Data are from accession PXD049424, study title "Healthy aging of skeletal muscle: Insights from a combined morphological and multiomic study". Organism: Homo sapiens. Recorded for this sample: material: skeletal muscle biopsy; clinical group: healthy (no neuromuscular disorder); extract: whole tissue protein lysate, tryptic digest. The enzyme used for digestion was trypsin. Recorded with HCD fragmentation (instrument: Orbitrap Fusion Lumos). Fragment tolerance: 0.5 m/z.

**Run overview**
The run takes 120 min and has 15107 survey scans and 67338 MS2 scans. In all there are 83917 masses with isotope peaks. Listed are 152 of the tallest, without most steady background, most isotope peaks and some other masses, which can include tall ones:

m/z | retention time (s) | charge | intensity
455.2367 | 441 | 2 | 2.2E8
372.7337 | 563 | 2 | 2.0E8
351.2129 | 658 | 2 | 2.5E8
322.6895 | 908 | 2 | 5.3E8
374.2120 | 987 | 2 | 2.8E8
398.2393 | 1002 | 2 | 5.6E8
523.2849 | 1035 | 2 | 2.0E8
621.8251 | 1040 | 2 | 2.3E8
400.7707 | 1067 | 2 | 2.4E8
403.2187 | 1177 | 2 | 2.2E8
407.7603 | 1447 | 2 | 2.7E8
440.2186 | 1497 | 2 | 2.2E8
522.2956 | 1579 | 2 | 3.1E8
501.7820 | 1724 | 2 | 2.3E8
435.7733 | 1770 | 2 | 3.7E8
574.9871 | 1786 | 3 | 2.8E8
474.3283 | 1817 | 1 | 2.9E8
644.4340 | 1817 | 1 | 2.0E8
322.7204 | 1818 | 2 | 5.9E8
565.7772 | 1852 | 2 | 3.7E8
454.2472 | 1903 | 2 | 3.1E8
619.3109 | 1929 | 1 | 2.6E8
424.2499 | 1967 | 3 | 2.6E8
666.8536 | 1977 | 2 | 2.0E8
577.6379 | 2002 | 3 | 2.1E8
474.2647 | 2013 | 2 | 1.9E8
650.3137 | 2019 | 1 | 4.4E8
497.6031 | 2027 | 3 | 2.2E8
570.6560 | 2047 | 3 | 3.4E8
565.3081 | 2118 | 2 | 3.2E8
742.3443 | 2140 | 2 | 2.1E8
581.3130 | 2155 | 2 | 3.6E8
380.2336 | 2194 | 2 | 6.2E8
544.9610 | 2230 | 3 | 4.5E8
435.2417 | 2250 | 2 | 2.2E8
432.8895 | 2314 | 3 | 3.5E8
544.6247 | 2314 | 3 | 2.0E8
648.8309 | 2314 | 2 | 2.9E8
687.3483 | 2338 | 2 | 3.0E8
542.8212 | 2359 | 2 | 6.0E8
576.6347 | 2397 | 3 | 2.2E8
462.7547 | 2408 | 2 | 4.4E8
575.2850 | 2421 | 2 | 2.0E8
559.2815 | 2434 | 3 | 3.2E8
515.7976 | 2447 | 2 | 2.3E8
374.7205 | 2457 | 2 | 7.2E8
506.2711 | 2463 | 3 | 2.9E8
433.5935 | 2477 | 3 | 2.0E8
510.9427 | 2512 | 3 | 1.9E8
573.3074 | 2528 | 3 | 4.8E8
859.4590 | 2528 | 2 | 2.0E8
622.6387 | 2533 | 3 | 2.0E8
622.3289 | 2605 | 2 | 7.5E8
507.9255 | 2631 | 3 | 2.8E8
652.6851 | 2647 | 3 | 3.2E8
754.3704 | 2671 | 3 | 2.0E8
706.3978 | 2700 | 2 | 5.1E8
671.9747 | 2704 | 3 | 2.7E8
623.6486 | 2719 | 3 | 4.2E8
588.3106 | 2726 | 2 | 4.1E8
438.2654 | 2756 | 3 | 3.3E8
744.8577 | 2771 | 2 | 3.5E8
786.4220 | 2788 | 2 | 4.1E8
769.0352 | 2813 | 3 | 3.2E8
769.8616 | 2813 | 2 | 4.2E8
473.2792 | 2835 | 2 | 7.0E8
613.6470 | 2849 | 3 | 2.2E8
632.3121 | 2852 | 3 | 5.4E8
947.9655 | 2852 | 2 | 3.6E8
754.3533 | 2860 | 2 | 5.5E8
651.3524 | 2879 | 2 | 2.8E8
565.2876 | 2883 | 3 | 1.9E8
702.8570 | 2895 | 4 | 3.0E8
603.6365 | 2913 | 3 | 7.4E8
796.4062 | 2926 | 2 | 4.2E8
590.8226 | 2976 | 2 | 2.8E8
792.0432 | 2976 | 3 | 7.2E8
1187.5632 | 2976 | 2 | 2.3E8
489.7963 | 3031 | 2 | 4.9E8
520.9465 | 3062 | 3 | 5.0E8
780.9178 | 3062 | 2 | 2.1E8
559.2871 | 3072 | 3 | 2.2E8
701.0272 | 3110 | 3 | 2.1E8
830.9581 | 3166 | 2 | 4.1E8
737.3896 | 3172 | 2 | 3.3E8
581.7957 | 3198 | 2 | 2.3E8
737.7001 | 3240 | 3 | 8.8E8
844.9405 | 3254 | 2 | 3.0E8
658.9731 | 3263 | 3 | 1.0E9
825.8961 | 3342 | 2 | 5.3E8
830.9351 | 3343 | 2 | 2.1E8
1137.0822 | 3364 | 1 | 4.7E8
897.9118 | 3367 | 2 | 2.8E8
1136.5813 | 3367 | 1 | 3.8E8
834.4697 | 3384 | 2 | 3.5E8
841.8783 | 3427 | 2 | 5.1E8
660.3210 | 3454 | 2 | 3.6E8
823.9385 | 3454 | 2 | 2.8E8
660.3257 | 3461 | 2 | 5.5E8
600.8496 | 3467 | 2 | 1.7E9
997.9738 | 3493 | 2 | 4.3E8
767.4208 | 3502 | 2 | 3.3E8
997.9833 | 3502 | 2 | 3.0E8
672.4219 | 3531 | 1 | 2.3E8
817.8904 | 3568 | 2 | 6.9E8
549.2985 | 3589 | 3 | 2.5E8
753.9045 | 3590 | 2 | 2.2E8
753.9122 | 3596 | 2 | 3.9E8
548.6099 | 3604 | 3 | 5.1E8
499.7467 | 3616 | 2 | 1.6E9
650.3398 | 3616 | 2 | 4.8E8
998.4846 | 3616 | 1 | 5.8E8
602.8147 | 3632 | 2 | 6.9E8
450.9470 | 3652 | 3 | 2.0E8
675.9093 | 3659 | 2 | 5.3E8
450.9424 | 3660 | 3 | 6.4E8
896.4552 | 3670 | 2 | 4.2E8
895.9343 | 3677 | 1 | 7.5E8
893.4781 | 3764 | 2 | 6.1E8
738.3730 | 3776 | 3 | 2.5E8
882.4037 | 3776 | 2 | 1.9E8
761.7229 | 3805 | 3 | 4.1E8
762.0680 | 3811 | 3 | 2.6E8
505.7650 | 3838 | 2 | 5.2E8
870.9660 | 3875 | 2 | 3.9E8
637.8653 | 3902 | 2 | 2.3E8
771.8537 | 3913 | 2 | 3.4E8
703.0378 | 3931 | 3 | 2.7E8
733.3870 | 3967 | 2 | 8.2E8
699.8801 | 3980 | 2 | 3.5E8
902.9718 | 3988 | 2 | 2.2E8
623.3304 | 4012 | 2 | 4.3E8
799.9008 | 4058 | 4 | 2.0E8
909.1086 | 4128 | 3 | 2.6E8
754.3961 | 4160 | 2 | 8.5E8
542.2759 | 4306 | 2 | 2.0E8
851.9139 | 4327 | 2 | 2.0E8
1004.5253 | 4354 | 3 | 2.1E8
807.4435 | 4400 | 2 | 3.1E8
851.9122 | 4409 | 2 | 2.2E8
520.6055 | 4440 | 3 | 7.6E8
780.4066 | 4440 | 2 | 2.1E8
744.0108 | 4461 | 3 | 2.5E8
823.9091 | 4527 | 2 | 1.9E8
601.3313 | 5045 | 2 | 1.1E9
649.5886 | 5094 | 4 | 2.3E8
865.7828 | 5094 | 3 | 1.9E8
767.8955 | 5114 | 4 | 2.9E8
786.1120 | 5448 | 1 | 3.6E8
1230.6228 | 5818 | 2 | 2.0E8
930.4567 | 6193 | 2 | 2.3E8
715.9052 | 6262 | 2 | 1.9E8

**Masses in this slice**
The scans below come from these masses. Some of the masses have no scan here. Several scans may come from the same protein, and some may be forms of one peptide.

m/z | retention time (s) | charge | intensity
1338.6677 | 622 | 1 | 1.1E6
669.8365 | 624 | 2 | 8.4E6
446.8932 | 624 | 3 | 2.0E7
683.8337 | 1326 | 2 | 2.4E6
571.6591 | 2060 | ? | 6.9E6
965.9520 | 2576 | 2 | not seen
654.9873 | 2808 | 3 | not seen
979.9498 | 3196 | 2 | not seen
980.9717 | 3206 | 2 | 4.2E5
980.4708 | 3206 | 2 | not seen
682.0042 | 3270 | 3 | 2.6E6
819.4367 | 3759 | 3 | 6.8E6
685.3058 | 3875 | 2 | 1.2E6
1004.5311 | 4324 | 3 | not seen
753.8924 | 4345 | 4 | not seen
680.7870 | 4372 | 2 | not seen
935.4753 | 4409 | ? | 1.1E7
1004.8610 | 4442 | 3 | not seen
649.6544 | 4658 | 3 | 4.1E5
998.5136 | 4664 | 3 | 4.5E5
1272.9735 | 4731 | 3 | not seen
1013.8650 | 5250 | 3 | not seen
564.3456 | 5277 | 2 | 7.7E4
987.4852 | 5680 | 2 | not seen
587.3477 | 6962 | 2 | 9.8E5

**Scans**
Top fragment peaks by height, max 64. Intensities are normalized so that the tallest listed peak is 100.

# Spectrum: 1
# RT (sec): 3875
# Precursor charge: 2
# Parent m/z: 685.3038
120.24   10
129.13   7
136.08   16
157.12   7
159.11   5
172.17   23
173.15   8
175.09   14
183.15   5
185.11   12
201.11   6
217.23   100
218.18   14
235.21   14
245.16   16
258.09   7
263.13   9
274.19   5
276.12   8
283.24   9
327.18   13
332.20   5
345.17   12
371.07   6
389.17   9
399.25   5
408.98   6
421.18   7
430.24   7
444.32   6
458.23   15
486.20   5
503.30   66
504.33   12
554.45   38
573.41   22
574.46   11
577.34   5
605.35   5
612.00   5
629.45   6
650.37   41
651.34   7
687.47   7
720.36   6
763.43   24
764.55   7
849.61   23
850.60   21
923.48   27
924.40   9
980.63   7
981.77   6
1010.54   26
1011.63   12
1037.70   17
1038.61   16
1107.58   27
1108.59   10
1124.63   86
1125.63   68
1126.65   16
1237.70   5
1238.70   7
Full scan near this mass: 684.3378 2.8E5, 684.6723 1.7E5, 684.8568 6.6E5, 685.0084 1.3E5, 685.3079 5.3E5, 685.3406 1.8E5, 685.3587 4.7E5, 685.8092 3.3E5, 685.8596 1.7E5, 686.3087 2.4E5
Ranked matches:
#1 FDPSC[+57.0215]LFPAC[+57.0215]R (99%)
Protein: Carbonic anhydrase 3 (CA3, P07451)
Fragment ions: y1-H2O at 157.12; y1 at 175.09; a2 at 235.21; b2-H2O at 245.16; b2 at 263.13; a3 at 332.20; y3-NH3 at 389.17; b4-NH3 at 430.24; y4-NH3 at 486.20; y4 at 503.30; y4 M+1 at 504.33; y9++ at 554.45; y10++ at 612.00; y5 at 650.37; y5 M+1 at 651.34; b6 at 720.36; y6 at 763.43; y6 M+1 at 764.55; y7 at 923.48; y7 M+1 at 924.40; y8 at 1010.54; y8 M+1 at 1011.63; y9 at 1107.58; y9 M+1 at 1108.59

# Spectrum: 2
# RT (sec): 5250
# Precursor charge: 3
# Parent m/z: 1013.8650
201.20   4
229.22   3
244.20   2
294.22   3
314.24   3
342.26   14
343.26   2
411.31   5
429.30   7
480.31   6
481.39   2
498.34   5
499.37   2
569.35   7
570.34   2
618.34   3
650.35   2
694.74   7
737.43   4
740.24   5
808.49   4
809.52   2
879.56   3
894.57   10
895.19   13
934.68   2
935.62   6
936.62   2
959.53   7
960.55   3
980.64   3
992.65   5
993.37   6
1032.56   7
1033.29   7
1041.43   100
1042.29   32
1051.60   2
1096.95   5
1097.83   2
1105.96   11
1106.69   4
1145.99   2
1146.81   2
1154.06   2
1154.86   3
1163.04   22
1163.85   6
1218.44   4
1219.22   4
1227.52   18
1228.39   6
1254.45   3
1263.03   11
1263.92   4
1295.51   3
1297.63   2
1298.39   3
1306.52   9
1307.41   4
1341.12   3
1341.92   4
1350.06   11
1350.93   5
Ranked matches:
#1 [+27.9949]-SLLSSAENEPPVPLVSNWRPPQPINNR (75%)
#2 S[+27.9949]LLSSAENEPPVPLVSNWRPPQPINNR (5%)
These differ only in where the modification sits.
Protein: Carbonic anhydrase 3 (CA3, P07451), if the peptide is right
Fragment ions, taking the likeliest candidate: a2 at 201.20; b2 at 229.22; a3 at 314.24; b3 at 342.26; b4-H2O at 411.31; b4 at 429.30; b6-H2O at 569.35; b6-H2O M+1 at 570.34; y15++ at 894.57; y8 at 935.62; y8 M+1 at 936.62; b9 at 959.53; b9 M+1 at 960.55; y17++ at 992.65; y18++ at 1041.43; y19++ at 1105.96; y20++ at 1163.04; y21++ at 1227.52; y22++ or b23++ at 1263.03; y23++ at 1306.52; y24++ at 1350.06

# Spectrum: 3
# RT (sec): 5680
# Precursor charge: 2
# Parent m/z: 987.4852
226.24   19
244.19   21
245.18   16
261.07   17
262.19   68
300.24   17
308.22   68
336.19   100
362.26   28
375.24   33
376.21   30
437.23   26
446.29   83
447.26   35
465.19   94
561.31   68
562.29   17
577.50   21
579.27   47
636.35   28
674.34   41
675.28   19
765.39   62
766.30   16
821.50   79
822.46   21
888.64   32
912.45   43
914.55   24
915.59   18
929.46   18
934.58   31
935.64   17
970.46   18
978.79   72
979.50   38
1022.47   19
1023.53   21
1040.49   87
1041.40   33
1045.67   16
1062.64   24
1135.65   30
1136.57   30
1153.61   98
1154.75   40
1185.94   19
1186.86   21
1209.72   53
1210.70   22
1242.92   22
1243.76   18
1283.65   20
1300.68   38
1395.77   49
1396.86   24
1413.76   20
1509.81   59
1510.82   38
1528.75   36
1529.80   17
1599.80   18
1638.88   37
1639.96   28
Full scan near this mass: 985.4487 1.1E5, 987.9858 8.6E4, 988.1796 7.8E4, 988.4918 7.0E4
Ranked matches:
#1 [+27.9949]-IGHENGEFQIFLDALDK (90%)
Protein: Carbonic anhydrase 3 (CA3, P07451)
Fragment ions: y2-H2O at 244.19; y2 at 262.19; a3 at 308.22; b3 at 336.19; y3 at 375.24; a4 at 437.23; y4 at 446.29; b4 at 465.19; y5 at 561.31; b10++ at 577.50; b5 at 579.27; b6 at 636.35; y6 at 674.34; y6 M+1 at 675.28; b7 at 765.39; b7 M+1 at 766.30; y7 at 821.50; y7 M+1 at 822.46; y15++ at 888.64; b8 at 912.45; b16++ at 914.55; y8 at 934.58; y8 M+1 at 935.64; prec-H2O++ at 978.79; b9-H2O at 1022.47; b9-NH3 at 1023.53; b9 at 1040.49; b9 M+1 at 1041.40; y9-NH3 at 1045.67; y9 at 1062.64; b10 at 1153.61; b10 M+1 at 1154.75; y10 at 1209.72; y10 M+1 at 1210.70; b11-NH3 at 1283.65; b11 at 1300.68; y12 at 1395.77; y12 M+1 at 1396.86; b12 at 1413.76; y13 at 1509.81; y13 M+1 at 1510.82; b13 at 1528.75; b13 M+1 at 1529.80; b14 at 1599.80; y14 at 1638.88; y14 M+1 at 1639.96

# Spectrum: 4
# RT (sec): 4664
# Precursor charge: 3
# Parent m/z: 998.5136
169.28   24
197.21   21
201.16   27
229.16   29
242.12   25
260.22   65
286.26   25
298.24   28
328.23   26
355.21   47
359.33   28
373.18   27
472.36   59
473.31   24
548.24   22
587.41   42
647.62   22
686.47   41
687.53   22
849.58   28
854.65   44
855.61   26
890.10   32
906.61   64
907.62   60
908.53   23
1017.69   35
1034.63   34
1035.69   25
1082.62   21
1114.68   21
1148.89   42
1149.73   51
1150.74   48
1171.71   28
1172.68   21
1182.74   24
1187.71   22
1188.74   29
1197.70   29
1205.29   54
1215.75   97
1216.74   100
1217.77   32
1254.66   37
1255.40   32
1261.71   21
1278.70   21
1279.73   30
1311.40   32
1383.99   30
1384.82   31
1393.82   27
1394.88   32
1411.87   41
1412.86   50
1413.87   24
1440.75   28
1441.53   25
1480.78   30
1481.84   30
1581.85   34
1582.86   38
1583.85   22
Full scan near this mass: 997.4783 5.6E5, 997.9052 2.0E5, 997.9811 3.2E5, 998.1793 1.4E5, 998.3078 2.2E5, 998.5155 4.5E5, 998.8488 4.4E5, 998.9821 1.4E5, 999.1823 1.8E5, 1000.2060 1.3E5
Ranked matches:
#1 IDGSLVIRPYTPVTSDEDQ[+0.9840]GYVDLVIK (70%)
Protein: NADH-cytochrome b5 reductase 1 (CYB5R1, Q9UHQ9), if the peptide is right
Fragment ions: a2 at 201.16; b2 at 229.16; y2 at 260.22; b3 at 286.26; b4-H2O at 355.21; y3 at 359.33; b4 at 373.18; y4 at 472.36; y4 M+1 at 473.31; y5 at 587.41; y6 at 686.47; y6 M+1 at 687.53; y7 at 849.58; b8 at 854.65; b8 M+1 at 855.61; y16++ at 890.10; y8 at 906.61; y9 at 1035.69; b10 at 1114.68; y20++ at 1148.89; a11 at 1187.71; b11-H2O at 1197.70; y21++ at 1205.29; b11 at 1215.75; y22++ at 1254.66; b23++ or y11-H2O at 1261.71; y11 at 1279.73; y23++ at 1311.40; b13-H2O at 1393.82; y12 at 1394.88; b13 at 1411.87; y26++ at 1440.75; y13 at 1481.84; y14 at 1582.86; y14 M+1 at 1583.85

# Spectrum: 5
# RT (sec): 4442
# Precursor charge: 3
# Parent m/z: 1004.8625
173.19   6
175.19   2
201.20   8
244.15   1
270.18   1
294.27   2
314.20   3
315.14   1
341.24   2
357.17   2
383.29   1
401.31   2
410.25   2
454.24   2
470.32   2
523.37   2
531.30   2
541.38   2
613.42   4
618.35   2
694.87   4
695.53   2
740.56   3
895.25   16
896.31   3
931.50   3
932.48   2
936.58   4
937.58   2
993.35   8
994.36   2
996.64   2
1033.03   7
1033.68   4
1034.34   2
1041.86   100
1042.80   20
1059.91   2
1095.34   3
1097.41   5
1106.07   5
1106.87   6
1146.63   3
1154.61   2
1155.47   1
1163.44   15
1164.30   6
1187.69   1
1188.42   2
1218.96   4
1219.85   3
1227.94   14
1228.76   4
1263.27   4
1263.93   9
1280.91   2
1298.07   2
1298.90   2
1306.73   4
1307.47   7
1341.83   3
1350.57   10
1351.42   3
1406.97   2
Ranked matches:
#1 SLLSSAENEPPVPLVSNWRPPQ[+0.9840]PINNR (70%)
#2 SLLSSAENEPPVPLVSNWRPPQPINN[+0.9840]R (10%)
#3 SLLSSAENEPPVPLVSNWRPPQPIN[+0.9840]NR (5%)
These differ only in where the modification sits.
Protein: Carbonic anhydrase 3 (CA3, P07451)
Fragment ions, taking the likeliest candidate: a2 at 173.19; y1 at 175.19; b2 at 201.20; b3 at 314.20; y5 at 613.42; y18+++ at 694.87; y12++ at 740.56; y15++ at 895.25; b9 at 931.50; b9 M+1 at 932.48; y8 at 936.58; y8 M+1 at 937.58; y17++ at 993.35; y18++ at 1041.86; y19++ at 1106.07; y20++ at 1163.44; y21++ at 1227.94; y22++ at 1263.27; y23++ at 1306.73; y24++ at 1350.57

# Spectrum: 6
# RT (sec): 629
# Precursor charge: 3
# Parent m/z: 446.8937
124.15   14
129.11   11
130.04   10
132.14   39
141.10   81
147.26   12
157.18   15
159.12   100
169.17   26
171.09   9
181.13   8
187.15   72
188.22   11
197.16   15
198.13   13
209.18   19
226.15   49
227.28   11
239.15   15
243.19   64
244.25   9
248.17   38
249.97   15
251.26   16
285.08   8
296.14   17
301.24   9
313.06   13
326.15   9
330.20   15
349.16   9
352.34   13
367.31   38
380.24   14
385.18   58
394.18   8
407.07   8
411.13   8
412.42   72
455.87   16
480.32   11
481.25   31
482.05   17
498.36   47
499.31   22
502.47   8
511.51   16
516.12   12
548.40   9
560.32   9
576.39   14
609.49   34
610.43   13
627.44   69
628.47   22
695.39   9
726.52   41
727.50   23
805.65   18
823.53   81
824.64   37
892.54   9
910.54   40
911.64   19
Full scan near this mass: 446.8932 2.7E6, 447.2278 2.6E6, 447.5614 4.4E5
Ranked matches:
#1 GENQSPVELHTK (99%)
Protein: Carbonic anhydrase 3 (CA3, P07451)
Fragment ions: y1-H2O at 129.11; y1 at 147.26; a2 at 159.12; b2-H2O at 169.17; b2 at 187.15; y6+++ at 243.19; y2 at 248.17; b3 at 301.24; y3 at 385.18; y7++ at 412.42; y8++ at 455.87; y4-H2O at 480.32; y4 at 498.36; y5 at 627.44; y5 M+1 at 628.47; y6 at 726.52; y6 M+1 at 727.50; y7 at 823.53; y7 M+1 at 824.64; y8 at 910.54; y8 M+1 at 911.64

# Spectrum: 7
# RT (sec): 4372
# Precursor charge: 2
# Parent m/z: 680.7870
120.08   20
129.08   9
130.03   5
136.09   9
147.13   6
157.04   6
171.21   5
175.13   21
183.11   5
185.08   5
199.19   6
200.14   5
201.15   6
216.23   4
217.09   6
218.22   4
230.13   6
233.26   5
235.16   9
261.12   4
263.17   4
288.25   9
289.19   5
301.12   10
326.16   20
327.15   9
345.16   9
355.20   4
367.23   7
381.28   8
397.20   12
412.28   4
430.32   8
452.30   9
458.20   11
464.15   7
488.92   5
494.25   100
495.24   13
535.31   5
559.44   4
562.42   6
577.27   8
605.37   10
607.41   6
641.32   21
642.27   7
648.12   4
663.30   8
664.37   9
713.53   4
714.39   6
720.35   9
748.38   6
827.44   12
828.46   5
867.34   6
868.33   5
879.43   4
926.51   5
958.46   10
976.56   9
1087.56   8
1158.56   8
Against scan 1, this peptide measures about 9.03 Da lighter. The peaks in common include that scan's b2, b6 and y1. Moved by the same mass: that scan's y4 to 494.25, y5 to 641.32.
Ranked matches:
#1 FDPSC[+57.0215]LFPAC[+47.9847]R (90%)
Protein: Carbonic anhydrase 3 (CA3, P07451)
Fragment ions: y1 at 175.13; a2 at 235.16; b2 at 263.17; y2 at 326.16; y3 at 397.20; y4 at 494.25; y4 M+1 at 495.24; y5 at 641.32; y5 M+1 at 642.27; b6 at 720.35; b7 at 867.34

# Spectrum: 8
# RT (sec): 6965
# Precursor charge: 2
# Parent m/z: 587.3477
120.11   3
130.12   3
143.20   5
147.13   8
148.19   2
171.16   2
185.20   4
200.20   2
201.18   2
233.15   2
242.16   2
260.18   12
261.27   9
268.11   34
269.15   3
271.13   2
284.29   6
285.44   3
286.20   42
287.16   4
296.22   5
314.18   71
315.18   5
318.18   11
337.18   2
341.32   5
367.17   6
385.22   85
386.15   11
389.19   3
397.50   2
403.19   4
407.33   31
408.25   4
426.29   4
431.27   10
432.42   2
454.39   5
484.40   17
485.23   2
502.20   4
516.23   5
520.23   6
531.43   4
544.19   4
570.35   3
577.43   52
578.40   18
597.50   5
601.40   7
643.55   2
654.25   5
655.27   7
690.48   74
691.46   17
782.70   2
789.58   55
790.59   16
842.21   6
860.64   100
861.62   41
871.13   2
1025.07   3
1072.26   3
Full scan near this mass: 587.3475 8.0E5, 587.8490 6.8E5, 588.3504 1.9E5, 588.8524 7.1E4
Ranked matches:
#1 [+27.9949]-DGIAVIGIFLK (75%)
#2 [+27.9949]-DGLAVLGIFLK (10%)
Leucine and isoleucine cannot be told apart here.
Protein: Carbonic anhydrase 3 (CA3, P07451) (or a close relative)
Fragment ions, taking the likeliest candidate: immonium F at 120.11; y1-NH3 at 130.12; y1 at 147.13; b2 at 201.18; y2-H2O at 242.16; y2 at 260.18; a3 at 286.20; b3-H2O at 296.22; b3 at 314.18; b4-H2O at 367.17; b4 at 385.22; b4 M+1 at 386.15; y3 at 407.33; y3 M+1 at 408.25; y8++ at 431.27; b5 at 484.40; b5 M+1 at 485.23; y5 at 577.43; b6 at 597.50; b7 at 654.25; y6 at 690.48; y6 M+1 at 691.46; y7 at 789.58; y7 M+1 at 790.59; y8 at 860.64; y8 M+1 at 861.62

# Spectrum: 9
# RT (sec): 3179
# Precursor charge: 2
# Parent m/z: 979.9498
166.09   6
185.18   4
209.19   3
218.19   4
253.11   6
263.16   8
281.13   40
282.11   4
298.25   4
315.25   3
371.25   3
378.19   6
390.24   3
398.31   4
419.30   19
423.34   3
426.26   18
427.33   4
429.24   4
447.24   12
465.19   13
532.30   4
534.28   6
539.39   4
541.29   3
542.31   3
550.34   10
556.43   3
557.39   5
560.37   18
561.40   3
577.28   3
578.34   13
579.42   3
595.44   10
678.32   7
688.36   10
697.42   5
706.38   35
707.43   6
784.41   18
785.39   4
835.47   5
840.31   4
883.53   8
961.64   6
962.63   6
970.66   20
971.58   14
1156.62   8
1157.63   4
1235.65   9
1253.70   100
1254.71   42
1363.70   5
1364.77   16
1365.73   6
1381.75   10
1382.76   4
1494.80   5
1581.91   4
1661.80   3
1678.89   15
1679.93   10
Ranked matches:
#1 [+27.9949]-HDPSLQPWSVSYDGGSAK (90%)
Protein: Carbonic anhydrase 3 (CA3, P07451)
Fragment ions: b1 at 166.09; y2 at 218.19; a2 at 253.11; b2-H2O at 263.16; b2 at 281.13; b3 at 378.19; y5 at 419.30; b4-H2O at 447.24; b4 at 465.19; y6 at 534.28; a5 at 550.34; b5-H2O at 560.37; b5-H2O M+1 at 561.40; b5 at 578.34; b5 M+1 at 579.42; a6 at 678.32; b6-H2O at 688.36; y7 at 697.42; b6 at 706.38; b6 M+1 at 707.43; y8 at 784.41; y9 at 883.53; a8 at 961.64; y10 at 970.66; y10 M+1 at 971.58; y11 at 1156.62; y12-H2O at 1235.65; y12 at 1253.70; y12 M+1 at 1254.71; y13-H2O at 1363.70; y13-NH3 at 1364.77; y13-NH3 M+1 at 1365.73; y13 at 1381.75; y13 M+1 at 1382.76; y14 at 1494.80; y15 at 1581.91; y16-NH3 at 1661.80; y16 at 1678.89; y16 M+1 at 1679.93

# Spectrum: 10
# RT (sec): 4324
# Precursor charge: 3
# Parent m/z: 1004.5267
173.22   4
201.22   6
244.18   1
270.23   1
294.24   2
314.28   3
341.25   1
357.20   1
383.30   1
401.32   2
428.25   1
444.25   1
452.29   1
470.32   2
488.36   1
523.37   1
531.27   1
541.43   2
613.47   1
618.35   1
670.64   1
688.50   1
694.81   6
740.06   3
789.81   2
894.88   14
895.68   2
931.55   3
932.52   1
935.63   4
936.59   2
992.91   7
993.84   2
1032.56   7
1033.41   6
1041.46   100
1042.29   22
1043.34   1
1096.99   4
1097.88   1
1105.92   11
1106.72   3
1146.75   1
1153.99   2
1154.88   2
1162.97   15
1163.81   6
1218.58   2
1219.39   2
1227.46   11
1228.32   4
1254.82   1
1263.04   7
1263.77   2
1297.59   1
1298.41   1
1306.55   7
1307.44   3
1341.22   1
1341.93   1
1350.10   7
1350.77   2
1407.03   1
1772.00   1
Ranked matches:
#1 SLLSSAENEPPVPLVSNWRPPQPINNR (99%)
Protein: Carbonic anhydrase 3 (CA3, P07451)
Fragment ions: a2 at 173.22; b2 at 201.22; b3 at 314.28; y18+++ at 694.81; y12++ at 740.06; y15++ at 894.88; b9 at 931.55; b9 M+1 at 932.52; y8 at 935.63; y8 M+1 at 936.59; y17++ at 992.91; y18++ at 1041.46; y19++ at 1105.92; y20++ at 1162.97; y21++ at 1227.46; y22++ at 1263.04; y23++ at 1306.55; y24++ at 1350.10

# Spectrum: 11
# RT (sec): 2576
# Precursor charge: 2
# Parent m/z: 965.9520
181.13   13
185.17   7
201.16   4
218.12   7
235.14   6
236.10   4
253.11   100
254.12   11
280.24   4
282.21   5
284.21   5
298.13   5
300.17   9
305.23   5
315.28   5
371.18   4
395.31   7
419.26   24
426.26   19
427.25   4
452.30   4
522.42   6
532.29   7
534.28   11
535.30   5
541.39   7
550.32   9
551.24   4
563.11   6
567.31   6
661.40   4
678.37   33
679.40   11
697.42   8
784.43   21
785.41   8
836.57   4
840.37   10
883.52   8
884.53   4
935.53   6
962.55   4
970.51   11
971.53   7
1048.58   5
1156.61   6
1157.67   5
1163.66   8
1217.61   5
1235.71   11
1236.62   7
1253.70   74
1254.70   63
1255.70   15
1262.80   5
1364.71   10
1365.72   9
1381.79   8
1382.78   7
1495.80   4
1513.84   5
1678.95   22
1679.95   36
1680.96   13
Compared with scan 9, this peptide measures about 28.00 Da lighter. Shared peaks include scan 9's y7, y8, y9, y10, y11, y12, y13 and y16. Shifted by that mass: scan 9's b2 to 253.11, b5 to 550.32, b6 to 678.37.
Ranked matches:
#1 HDPSLQPWSVSYDGGSAK (99%)
Protein: Carbonic anhydrase 3 (CA3, P07451)
Fragment ions: y2-NH3 at 201.16; y2 at 218.12; b2-H2O at 235.14; b2 at 253.11; y3 at 305.23; y5 or b4-H2O at 419.26; a5 at 522.42; b5-H2O at 532.29; y6 at 534.28; y6 M+1 at 535.30; b5 at 550.32; b5 M+1 at 551.24; b6-NH3 at 661.40; b6 at 678.37; y7 at 697.42; y8 at 784.43; y8 M+1 at 785.41; y16++ at 840.37; y9 at 883.52; y9 M+1 at 884.53; y10 at 970.51; y10 M+1 at 971.53; b9 at 1048.58; y11 at 1156.61; y11 M+1 at 1157.67; b11-NH3 at 1217.61; y12-H2O at 1235.71; y12 at 1253.70; y12 M+1 at 1254.70; y13-NH3 at 1364.71; y13-NH3 M+1 at 1365.72; y13 at 1381.79; y13 M+1 at 1382.78; b13-NH3 at 1495.80; y16 at 1678.95

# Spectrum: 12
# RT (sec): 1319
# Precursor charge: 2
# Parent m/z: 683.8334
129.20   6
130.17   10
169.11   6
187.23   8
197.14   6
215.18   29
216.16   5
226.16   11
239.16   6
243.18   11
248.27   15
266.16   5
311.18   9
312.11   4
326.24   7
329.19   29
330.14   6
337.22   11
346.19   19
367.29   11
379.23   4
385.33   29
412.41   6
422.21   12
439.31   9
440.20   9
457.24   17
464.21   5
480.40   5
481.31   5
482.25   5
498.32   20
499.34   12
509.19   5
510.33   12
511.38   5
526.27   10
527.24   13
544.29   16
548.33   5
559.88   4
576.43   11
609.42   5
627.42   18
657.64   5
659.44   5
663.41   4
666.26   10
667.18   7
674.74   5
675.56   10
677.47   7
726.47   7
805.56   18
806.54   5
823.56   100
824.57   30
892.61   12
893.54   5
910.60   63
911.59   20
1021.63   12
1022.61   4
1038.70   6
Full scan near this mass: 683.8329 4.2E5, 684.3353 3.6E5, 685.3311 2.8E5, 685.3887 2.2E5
Compared with scan 6, the neutral mass is about 27.99 Da heavier. The peaks in common include that scan's y2, y3, y4, y5, y6, y7, y7++ and y8. Moved by the same mass: that scan's b2 to 215.18, b3 to 329.19.
Ranked matches:
#1 [+27.9949]-GENQSPVELHTK (75%)
Protein: Carbonic anhydrase 3 (CA3, P07451), if the peptide is right
Fragment ions: y1-H2O at 129.20; y1-NH3 at 130.17; a2 at 187.23; b2-H2O at 197.14; b2 at 215.18; y2 at 248.27; b3-H2O at 311.18; b3 at 329.19; y3-H2O at 367.29; y3 at 385.33; y7++ at 412.41; b4-H2O at 439.31; b4-NH3 at 440.20; b4 at 457.24; y4-H2O at 480.40; y4-NH3 at 481.31; y4 at 498.32; b5-H2O at 526.27; b5-NH3 at 527.24; b5 at 544.29; y5-H2O at 609.42; y5 at 627.42; y6 at 726.47; y7-H2O at 805.56; y7 at 823.56; y7 M+1 at 824.57; y8-H2O at 892.61; y8 at 910.60; y8 M+1 at 911.59; y9-NH3 at 1021.63; y9-NH3 M+1 at 1022.61; y9 at 1038.70

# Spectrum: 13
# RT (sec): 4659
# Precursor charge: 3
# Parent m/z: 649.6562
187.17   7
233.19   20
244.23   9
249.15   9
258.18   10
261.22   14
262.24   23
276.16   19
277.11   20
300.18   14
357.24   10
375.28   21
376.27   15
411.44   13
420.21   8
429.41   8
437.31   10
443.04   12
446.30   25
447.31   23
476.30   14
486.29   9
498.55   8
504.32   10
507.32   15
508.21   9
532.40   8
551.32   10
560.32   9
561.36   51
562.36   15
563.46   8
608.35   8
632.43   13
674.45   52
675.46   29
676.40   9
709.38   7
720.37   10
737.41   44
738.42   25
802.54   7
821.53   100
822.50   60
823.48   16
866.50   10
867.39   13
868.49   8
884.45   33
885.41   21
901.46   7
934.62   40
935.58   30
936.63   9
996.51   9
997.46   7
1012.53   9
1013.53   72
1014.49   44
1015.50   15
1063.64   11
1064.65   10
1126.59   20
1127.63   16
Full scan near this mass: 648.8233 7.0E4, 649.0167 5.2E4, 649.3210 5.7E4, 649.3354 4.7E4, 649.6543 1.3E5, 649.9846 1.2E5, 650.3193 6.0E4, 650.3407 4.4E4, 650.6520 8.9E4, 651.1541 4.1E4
Relative to scan 3, the neutral mass is about 27.01 Da lighter. The peaks in common include that scan's y2, y3, y4, y5, y6, y7 and y8. Moved by the same mass: that scan's b9 to 1013.53, b10 to 1126.59.
Ranked matches:
#1 IGHENGEFQ[+0.9840]IFLDALDK (90%)
#2 IGHEN[+0.9840]GEFQIFLDALDK (10%)
These differ only in where the modification sits.
Protein: Carbonic anhydrase 3 (CA3, P07451)
Fragment ions, taking the likeliest candidate: y2-H2O at 244.23; y2 at 262.24; b5++ at 276.16; y3-H2O at 357.24; y3 at 375.28; y7++ at 411.44; y4-NH3 at 429.41; b4 at 437.31; b8++ at 443.04; y4 at 446.30; b9++ at 507.32; y9++ at 532.40; b5 at 551.32; y5 at 561.36; y5 M+1 at 562.36; b6 at 608.35; y6 at 674.45; y6 M+1 at 675.46; a7 at 709.38; b7-NH3 at 720.37; b7 at 737.41; b7 M+1 at 738.42; y7 at 821.53; y7 M+1 at 822.50; b8 at 884.45; b8 M+1 at 885.41; y8 at 934.62; y8 M+1 at 935.58; b9 at 1013.53; b9 M+1 at 1014.49; y9 at 1063.64; b10 at 1126.59; b10 M+1 at 1127.63

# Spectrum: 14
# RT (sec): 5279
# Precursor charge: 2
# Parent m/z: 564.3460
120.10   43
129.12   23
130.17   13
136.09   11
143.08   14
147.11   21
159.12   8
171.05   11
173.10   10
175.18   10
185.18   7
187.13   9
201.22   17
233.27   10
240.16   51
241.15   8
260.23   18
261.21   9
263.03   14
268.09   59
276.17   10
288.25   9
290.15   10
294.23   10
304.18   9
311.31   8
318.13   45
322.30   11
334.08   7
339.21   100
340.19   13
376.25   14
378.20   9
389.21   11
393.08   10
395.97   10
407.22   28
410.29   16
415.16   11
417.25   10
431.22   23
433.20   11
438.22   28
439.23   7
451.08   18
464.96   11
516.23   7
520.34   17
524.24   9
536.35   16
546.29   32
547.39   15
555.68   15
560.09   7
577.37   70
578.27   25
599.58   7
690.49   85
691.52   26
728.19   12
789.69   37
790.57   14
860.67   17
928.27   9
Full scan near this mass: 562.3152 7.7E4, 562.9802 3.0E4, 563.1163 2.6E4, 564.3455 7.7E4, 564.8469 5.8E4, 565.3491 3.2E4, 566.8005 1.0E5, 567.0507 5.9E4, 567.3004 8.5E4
Ranked matches:
#1 D[-18.0106]GIAVIGIFLK (70%)
#2 D[-18.0106]GLAVLGIFLK (5%)
Leucine and isoleucine cannot be told apart here.
Protein: Carbonic anhydrase 3 (CA3, P07451) (or a close relative), if the peptide is right
Fragment ions, taking the likeliest candidate: immonium F at 120.10; y1-H2O at 129.12; y1 at 147.11; a3 at 240.16; y2 at 260.23; b3 at 268.09; b4 at 339.21; y3 at 407.22; b5 at 438.22; b5 M+1 at 439.23; y10++ at 516.23; y4 at 520.34; y5 at 577.37; y5 M+1 at 578.27; y6 at 690.49; y6 M+1 at 691.52; y7 at 789.69; y7 M+1 at 790.57; y8 at 860.67

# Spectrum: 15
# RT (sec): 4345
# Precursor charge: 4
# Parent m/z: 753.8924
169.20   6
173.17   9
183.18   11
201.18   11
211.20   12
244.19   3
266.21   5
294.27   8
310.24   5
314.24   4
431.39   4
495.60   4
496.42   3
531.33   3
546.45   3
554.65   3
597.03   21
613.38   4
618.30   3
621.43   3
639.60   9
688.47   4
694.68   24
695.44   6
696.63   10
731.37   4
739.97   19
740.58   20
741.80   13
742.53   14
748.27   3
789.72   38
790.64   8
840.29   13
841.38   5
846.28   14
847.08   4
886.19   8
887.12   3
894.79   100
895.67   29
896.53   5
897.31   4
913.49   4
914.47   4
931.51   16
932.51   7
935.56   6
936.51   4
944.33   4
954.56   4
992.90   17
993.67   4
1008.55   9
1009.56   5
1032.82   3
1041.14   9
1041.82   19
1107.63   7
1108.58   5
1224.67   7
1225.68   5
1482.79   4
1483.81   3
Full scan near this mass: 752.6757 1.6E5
Ranked matches:
#1 SLLSSAENEPPVPLVSNWRPPQ[+0.9840]PINNR (40%)
#2 SLLSSAENEPPVPLVSN[+0.9840]WRPPQPINNR (40%)
#3 SLLSSAENEPPVPLVSNWRPPQPINN[+0.9840]R (5%)
These differ only in where the modification sits.
Protein: Carbonic anhydrase 3 (CA3, P07451)
Fragment ions, taking the likeliest candidate: a2 at 173.17; b2-H2O at 183.18; b2 at 201.18; b3 at 314.24; a6 at 531.33; y15+++ at 597.03; y5 at 613.38; b7 at 688.47; y12++ at 740.58; y6 at 742.53; y13++ at 789.72; y14++ at 846.28; y15-H2O++ at 886.19; y15++ or y24-H2O+++ at 894.79; b9-H2O at 913.49; b9 at 931.51; b9 M+1 at 932.51; y16-H2O++ at 935.56; y17++ at 992.90; y18++ at 1041.82; b11-H2O at 1107.63; b12 at 1224.67; b12 M+1 at 1225.68

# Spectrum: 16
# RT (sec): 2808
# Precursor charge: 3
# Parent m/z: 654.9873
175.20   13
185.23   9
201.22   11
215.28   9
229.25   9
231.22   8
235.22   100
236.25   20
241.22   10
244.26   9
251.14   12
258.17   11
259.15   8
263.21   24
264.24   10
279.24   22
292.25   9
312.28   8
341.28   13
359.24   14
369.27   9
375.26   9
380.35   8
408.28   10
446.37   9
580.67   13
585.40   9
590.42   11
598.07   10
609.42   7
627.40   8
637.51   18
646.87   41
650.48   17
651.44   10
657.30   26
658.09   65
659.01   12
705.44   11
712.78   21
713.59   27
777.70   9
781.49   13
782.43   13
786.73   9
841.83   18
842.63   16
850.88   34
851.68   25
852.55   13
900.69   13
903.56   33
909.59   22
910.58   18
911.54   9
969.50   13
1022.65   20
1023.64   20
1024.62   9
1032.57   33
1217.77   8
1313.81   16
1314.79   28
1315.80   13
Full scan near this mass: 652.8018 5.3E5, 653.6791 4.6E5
Ranked matches:
#1 YVEEQPGHLQ[+0.9840]MGFASIR (90%)
Protein: MICOS complex subunit MIC27 (APOOL, Q6UXV4)
Fragment ions: y1 at 175.20; a2 at 235.22; b2 at 263.21; y3 at 375.26; y4 at 446.37; y11++ at 609.42; y6 at 650.48; y12++ at 658.09; y7 at 781.49; y14++ at 786.73; y15++ at 850.88; y16++ at 900.69; y9 at 1023.64; y9 M+1 at 1024.62; y11 at 1217.77; b11 at 1313.81; y12 at 1314.79; y12 M+1 at 1315.80

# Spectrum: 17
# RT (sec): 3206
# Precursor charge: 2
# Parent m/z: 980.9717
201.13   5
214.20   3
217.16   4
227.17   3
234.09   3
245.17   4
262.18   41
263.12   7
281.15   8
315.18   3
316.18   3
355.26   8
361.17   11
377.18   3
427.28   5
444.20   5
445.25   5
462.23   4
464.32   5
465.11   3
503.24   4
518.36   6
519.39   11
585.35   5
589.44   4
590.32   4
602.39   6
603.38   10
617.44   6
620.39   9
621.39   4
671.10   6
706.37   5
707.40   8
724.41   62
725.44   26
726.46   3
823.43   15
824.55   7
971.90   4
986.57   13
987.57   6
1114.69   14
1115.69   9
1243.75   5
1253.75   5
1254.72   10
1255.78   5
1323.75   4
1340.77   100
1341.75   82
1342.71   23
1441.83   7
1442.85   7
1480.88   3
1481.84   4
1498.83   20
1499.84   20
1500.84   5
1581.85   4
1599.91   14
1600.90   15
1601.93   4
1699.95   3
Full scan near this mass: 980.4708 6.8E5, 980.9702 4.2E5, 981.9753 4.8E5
Ranked matches:
#1 FNVTGTPEQYVPYSTTR isolated at M+1 (90%)
Protein: NADH dehydrogenase [ubiquinone] 1 alpha subcomplex subunit 12 (NDUFA12, Q9UI09)
Fragment ions: a2 at 234.09; b2-NH3 at 245.17; b2 at 262.18; b3 at 361.17; y3 at 377.18; b4-H2O at 444.20; b4 at 462.23; y4 at 464.32; b5 at 519.39; b6-H2O at 602.39; b6-NH3 at 603.38; b6 at 620.39; b6 M+1 at 621.39; y11++ at 671.10; y6-H2O at 706.37; y6-NH3 at 707.40; y6 at 724.41; y6 M+1 at 725.44; y7 at 823.43; y7 M+1 at 824.55; y8 at 986.57; y8 M+1 at 987.57; y9 at 1114.69; y9 M+1 at 1115.69; y10 at 1243.75; y11-NH3 at 1323.75; y11 at 1340.77; y11 M+1 at 1341.75; y12 at 1441.83; y12 M+1 at 1442.85; y13-H2O at 1480.88; y13-NH3 at 1481.84; y13 at 1498.83; y13 M+1 at 1499.84; y14-H2O at 1581.85; y14 at 1599.91; y14 M+1 at 1600.90

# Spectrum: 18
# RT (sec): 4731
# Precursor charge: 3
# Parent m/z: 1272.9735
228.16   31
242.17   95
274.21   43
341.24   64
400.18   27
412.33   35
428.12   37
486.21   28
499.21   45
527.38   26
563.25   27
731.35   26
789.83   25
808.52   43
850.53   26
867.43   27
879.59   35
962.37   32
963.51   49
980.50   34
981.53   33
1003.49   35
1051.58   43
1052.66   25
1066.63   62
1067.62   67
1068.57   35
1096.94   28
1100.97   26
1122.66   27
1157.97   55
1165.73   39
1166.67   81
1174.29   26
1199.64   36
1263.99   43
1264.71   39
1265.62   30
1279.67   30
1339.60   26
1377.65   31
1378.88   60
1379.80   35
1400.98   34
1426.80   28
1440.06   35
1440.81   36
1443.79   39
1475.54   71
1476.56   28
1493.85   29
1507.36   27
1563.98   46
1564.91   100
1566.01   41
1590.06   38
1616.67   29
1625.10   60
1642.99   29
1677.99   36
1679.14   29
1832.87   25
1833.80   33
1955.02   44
Ranked matches:
#1 LQVVQADIASIDSDAVVHPTNTDFYIGGEVGNTLEK isolated at M+1 (75%)
Protein: Core histone macro-H2A.1 (MACROH2A1, O75367), if the peptide is right
Fragment ions: b2 at 242.17; b3 at 341.24; y20+++ at 731.35; b8-NH3 at 850.53; b8 at 867.43; b19++ at 980.50; y10 at 1003.49; y12 at 1279.67; y25++ at 1339.60; y13 at 1426.80; y27++ at 1440.06; y28++ at 1475.54; y31++ at 1625.10; y15 at 1642.99; y18 at 1955.02

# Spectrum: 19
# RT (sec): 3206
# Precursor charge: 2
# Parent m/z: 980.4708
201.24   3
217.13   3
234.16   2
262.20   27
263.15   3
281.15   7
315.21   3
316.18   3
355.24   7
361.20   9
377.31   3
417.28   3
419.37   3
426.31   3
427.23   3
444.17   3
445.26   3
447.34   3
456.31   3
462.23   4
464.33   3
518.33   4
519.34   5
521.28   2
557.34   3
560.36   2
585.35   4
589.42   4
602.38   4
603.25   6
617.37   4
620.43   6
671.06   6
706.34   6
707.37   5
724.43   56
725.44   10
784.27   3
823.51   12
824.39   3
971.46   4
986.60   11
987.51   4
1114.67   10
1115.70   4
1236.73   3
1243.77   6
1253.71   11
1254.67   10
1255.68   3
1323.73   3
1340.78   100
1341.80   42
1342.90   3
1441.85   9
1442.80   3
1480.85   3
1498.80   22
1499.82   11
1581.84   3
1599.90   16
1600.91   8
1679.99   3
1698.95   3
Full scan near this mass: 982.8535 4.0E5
Ranked matches:
#1 FNVTGTPEQYVPYSTTR (99%)
Protein: NADH dehydrogenase [ubiquinone] 1 alpha subcomplex subunit 12 (NDUFA12, Q9UI09)
Fragment ions: a2 at 234.16; b2 at 262.20; b3 at 361.20; y3 at 377.31; b4-H2O at 444.17; y4-NH3 at 447.34; b4 at 462.23; y4 at 464.33; b5 at 519.34; b6-H2O at 602.38; b6-NH3 at 603.25; b6 at 620.43; y11++ at 671.06; y6 at 724.43; y6 M+1 at 725.44; y7 at 823.51; y7 M+1 at 824.39; y8 at 986.60; y8 M+1 at 987.51; y9 at 1114.67; y9 M+1 at 1115.70; b11 at 1236.73; y10 at 1243.77; y11-NH3 at 1323.73; y11 at 1340.78; y11 M+1 at 1341.80; y12 at 1441.85; y12 M+1 at 1442.80; y13-H2O at 1480.85; y13 at 1498.80; y13 M+1 at 1499.82; y14-H2O at 1581.84; y14 at 1599.90; y14 M+1 at 1600.91; y15 at 1698.95

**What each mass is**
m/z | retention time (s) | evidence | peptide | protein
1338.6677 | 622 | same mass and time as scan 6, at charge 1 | GENQSPVELHTK | CA3
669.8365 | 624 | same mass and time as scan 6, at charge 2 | GENQSPVELHTK | CA3
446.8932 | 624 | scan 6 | GENQSPVELHTK | CA3
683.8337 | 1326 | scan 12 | [+27.9949]-GENQSPVELHTK (uncertain) | CA3, if the peptide is right
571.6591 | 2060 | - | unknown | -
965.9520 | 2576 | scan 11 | HDPSLQPWSVSYDGGSAK | CA3
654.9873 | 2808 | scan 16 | YVEEQPGHLQ[+0.9840]MGFASIR | APOOL
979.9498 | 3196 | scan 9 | [+27.9949]-HDPSLQPWSVSYDGGSAK | CA3
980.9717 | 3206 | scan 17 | FNVTGTPEQYVPYSTTR isolated at M+1 | NDUFA12
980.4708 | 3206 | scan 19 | FNVTGTPEQYVPYSTTR | NDUFA12
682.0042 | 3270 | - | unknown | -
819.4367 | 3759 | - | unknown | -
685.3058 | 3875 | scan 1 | FDPSC[+57.0215]LFPAC[+57.0215]R | CA3
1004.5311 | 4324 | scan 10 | SLLSSAENEPPVPLVSNWRPPQPINNR | CA3
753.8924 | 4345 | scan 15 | SLLSSAENEPPVPLVSNWRPPQ[+0.9840]PINNR (site uncertain) | CA3
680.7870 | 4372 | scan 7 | FDPSC[+57.0215]LFPAC[+47.9847]R | CA3
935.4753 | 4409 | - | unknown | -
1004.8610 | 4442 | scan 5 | SLLSSAENEPPVPLVSNWRPPQ[+0.9840]PINNR (site uncertain) | CA3
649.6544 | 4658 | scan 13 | IGHENGEFQ[+0.9840]IFLDALDK (site uncertain) | CA3
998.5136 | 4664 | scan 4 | IDGSLVIRPYTPVTSDEDQ[+0.9840]GYVDLVIK (uncertain) | CYB5R1, if the peptide is right
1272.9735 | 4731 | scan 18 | LQVVQADIASIDSDAVVHPTNTDFYIGGEVGNTLEK isolated at M+1 (uncertain) | MACROH2A1, if the peptide is right
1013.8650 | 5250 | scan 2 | [+27.9949]-SLLSSAENEPPVPLVSNWRPPQPINNR (uncertain) | CA3, if the peptide is right
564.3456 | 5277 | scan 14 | D[-18.0106]GIAVIGIFLK (uncertain) | CA3 (or a close relative), if the peptide is right
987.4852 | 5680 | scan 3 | [+27.9949]-IGHENGEFQIFLDALDK | CA3
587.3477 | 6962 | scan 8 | [+27.9949]-DGIAVIGIFLK (I or L uncertain) | CA3 (or a close relative)

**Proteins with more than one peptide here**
- Scans 1, 3, 5, 6, 7, 8, 9, 10, 11, 13 and 15: 6 peptides of Carbonic anhydrase 3 (CA3, P07451). These scans cover residues 25-36, 40-57, 138-165, 178-188 and 227-253 of its 260 residues. 1 of the peptides could also come from a close relative. Scans 2, 12 and 14 may belong here too.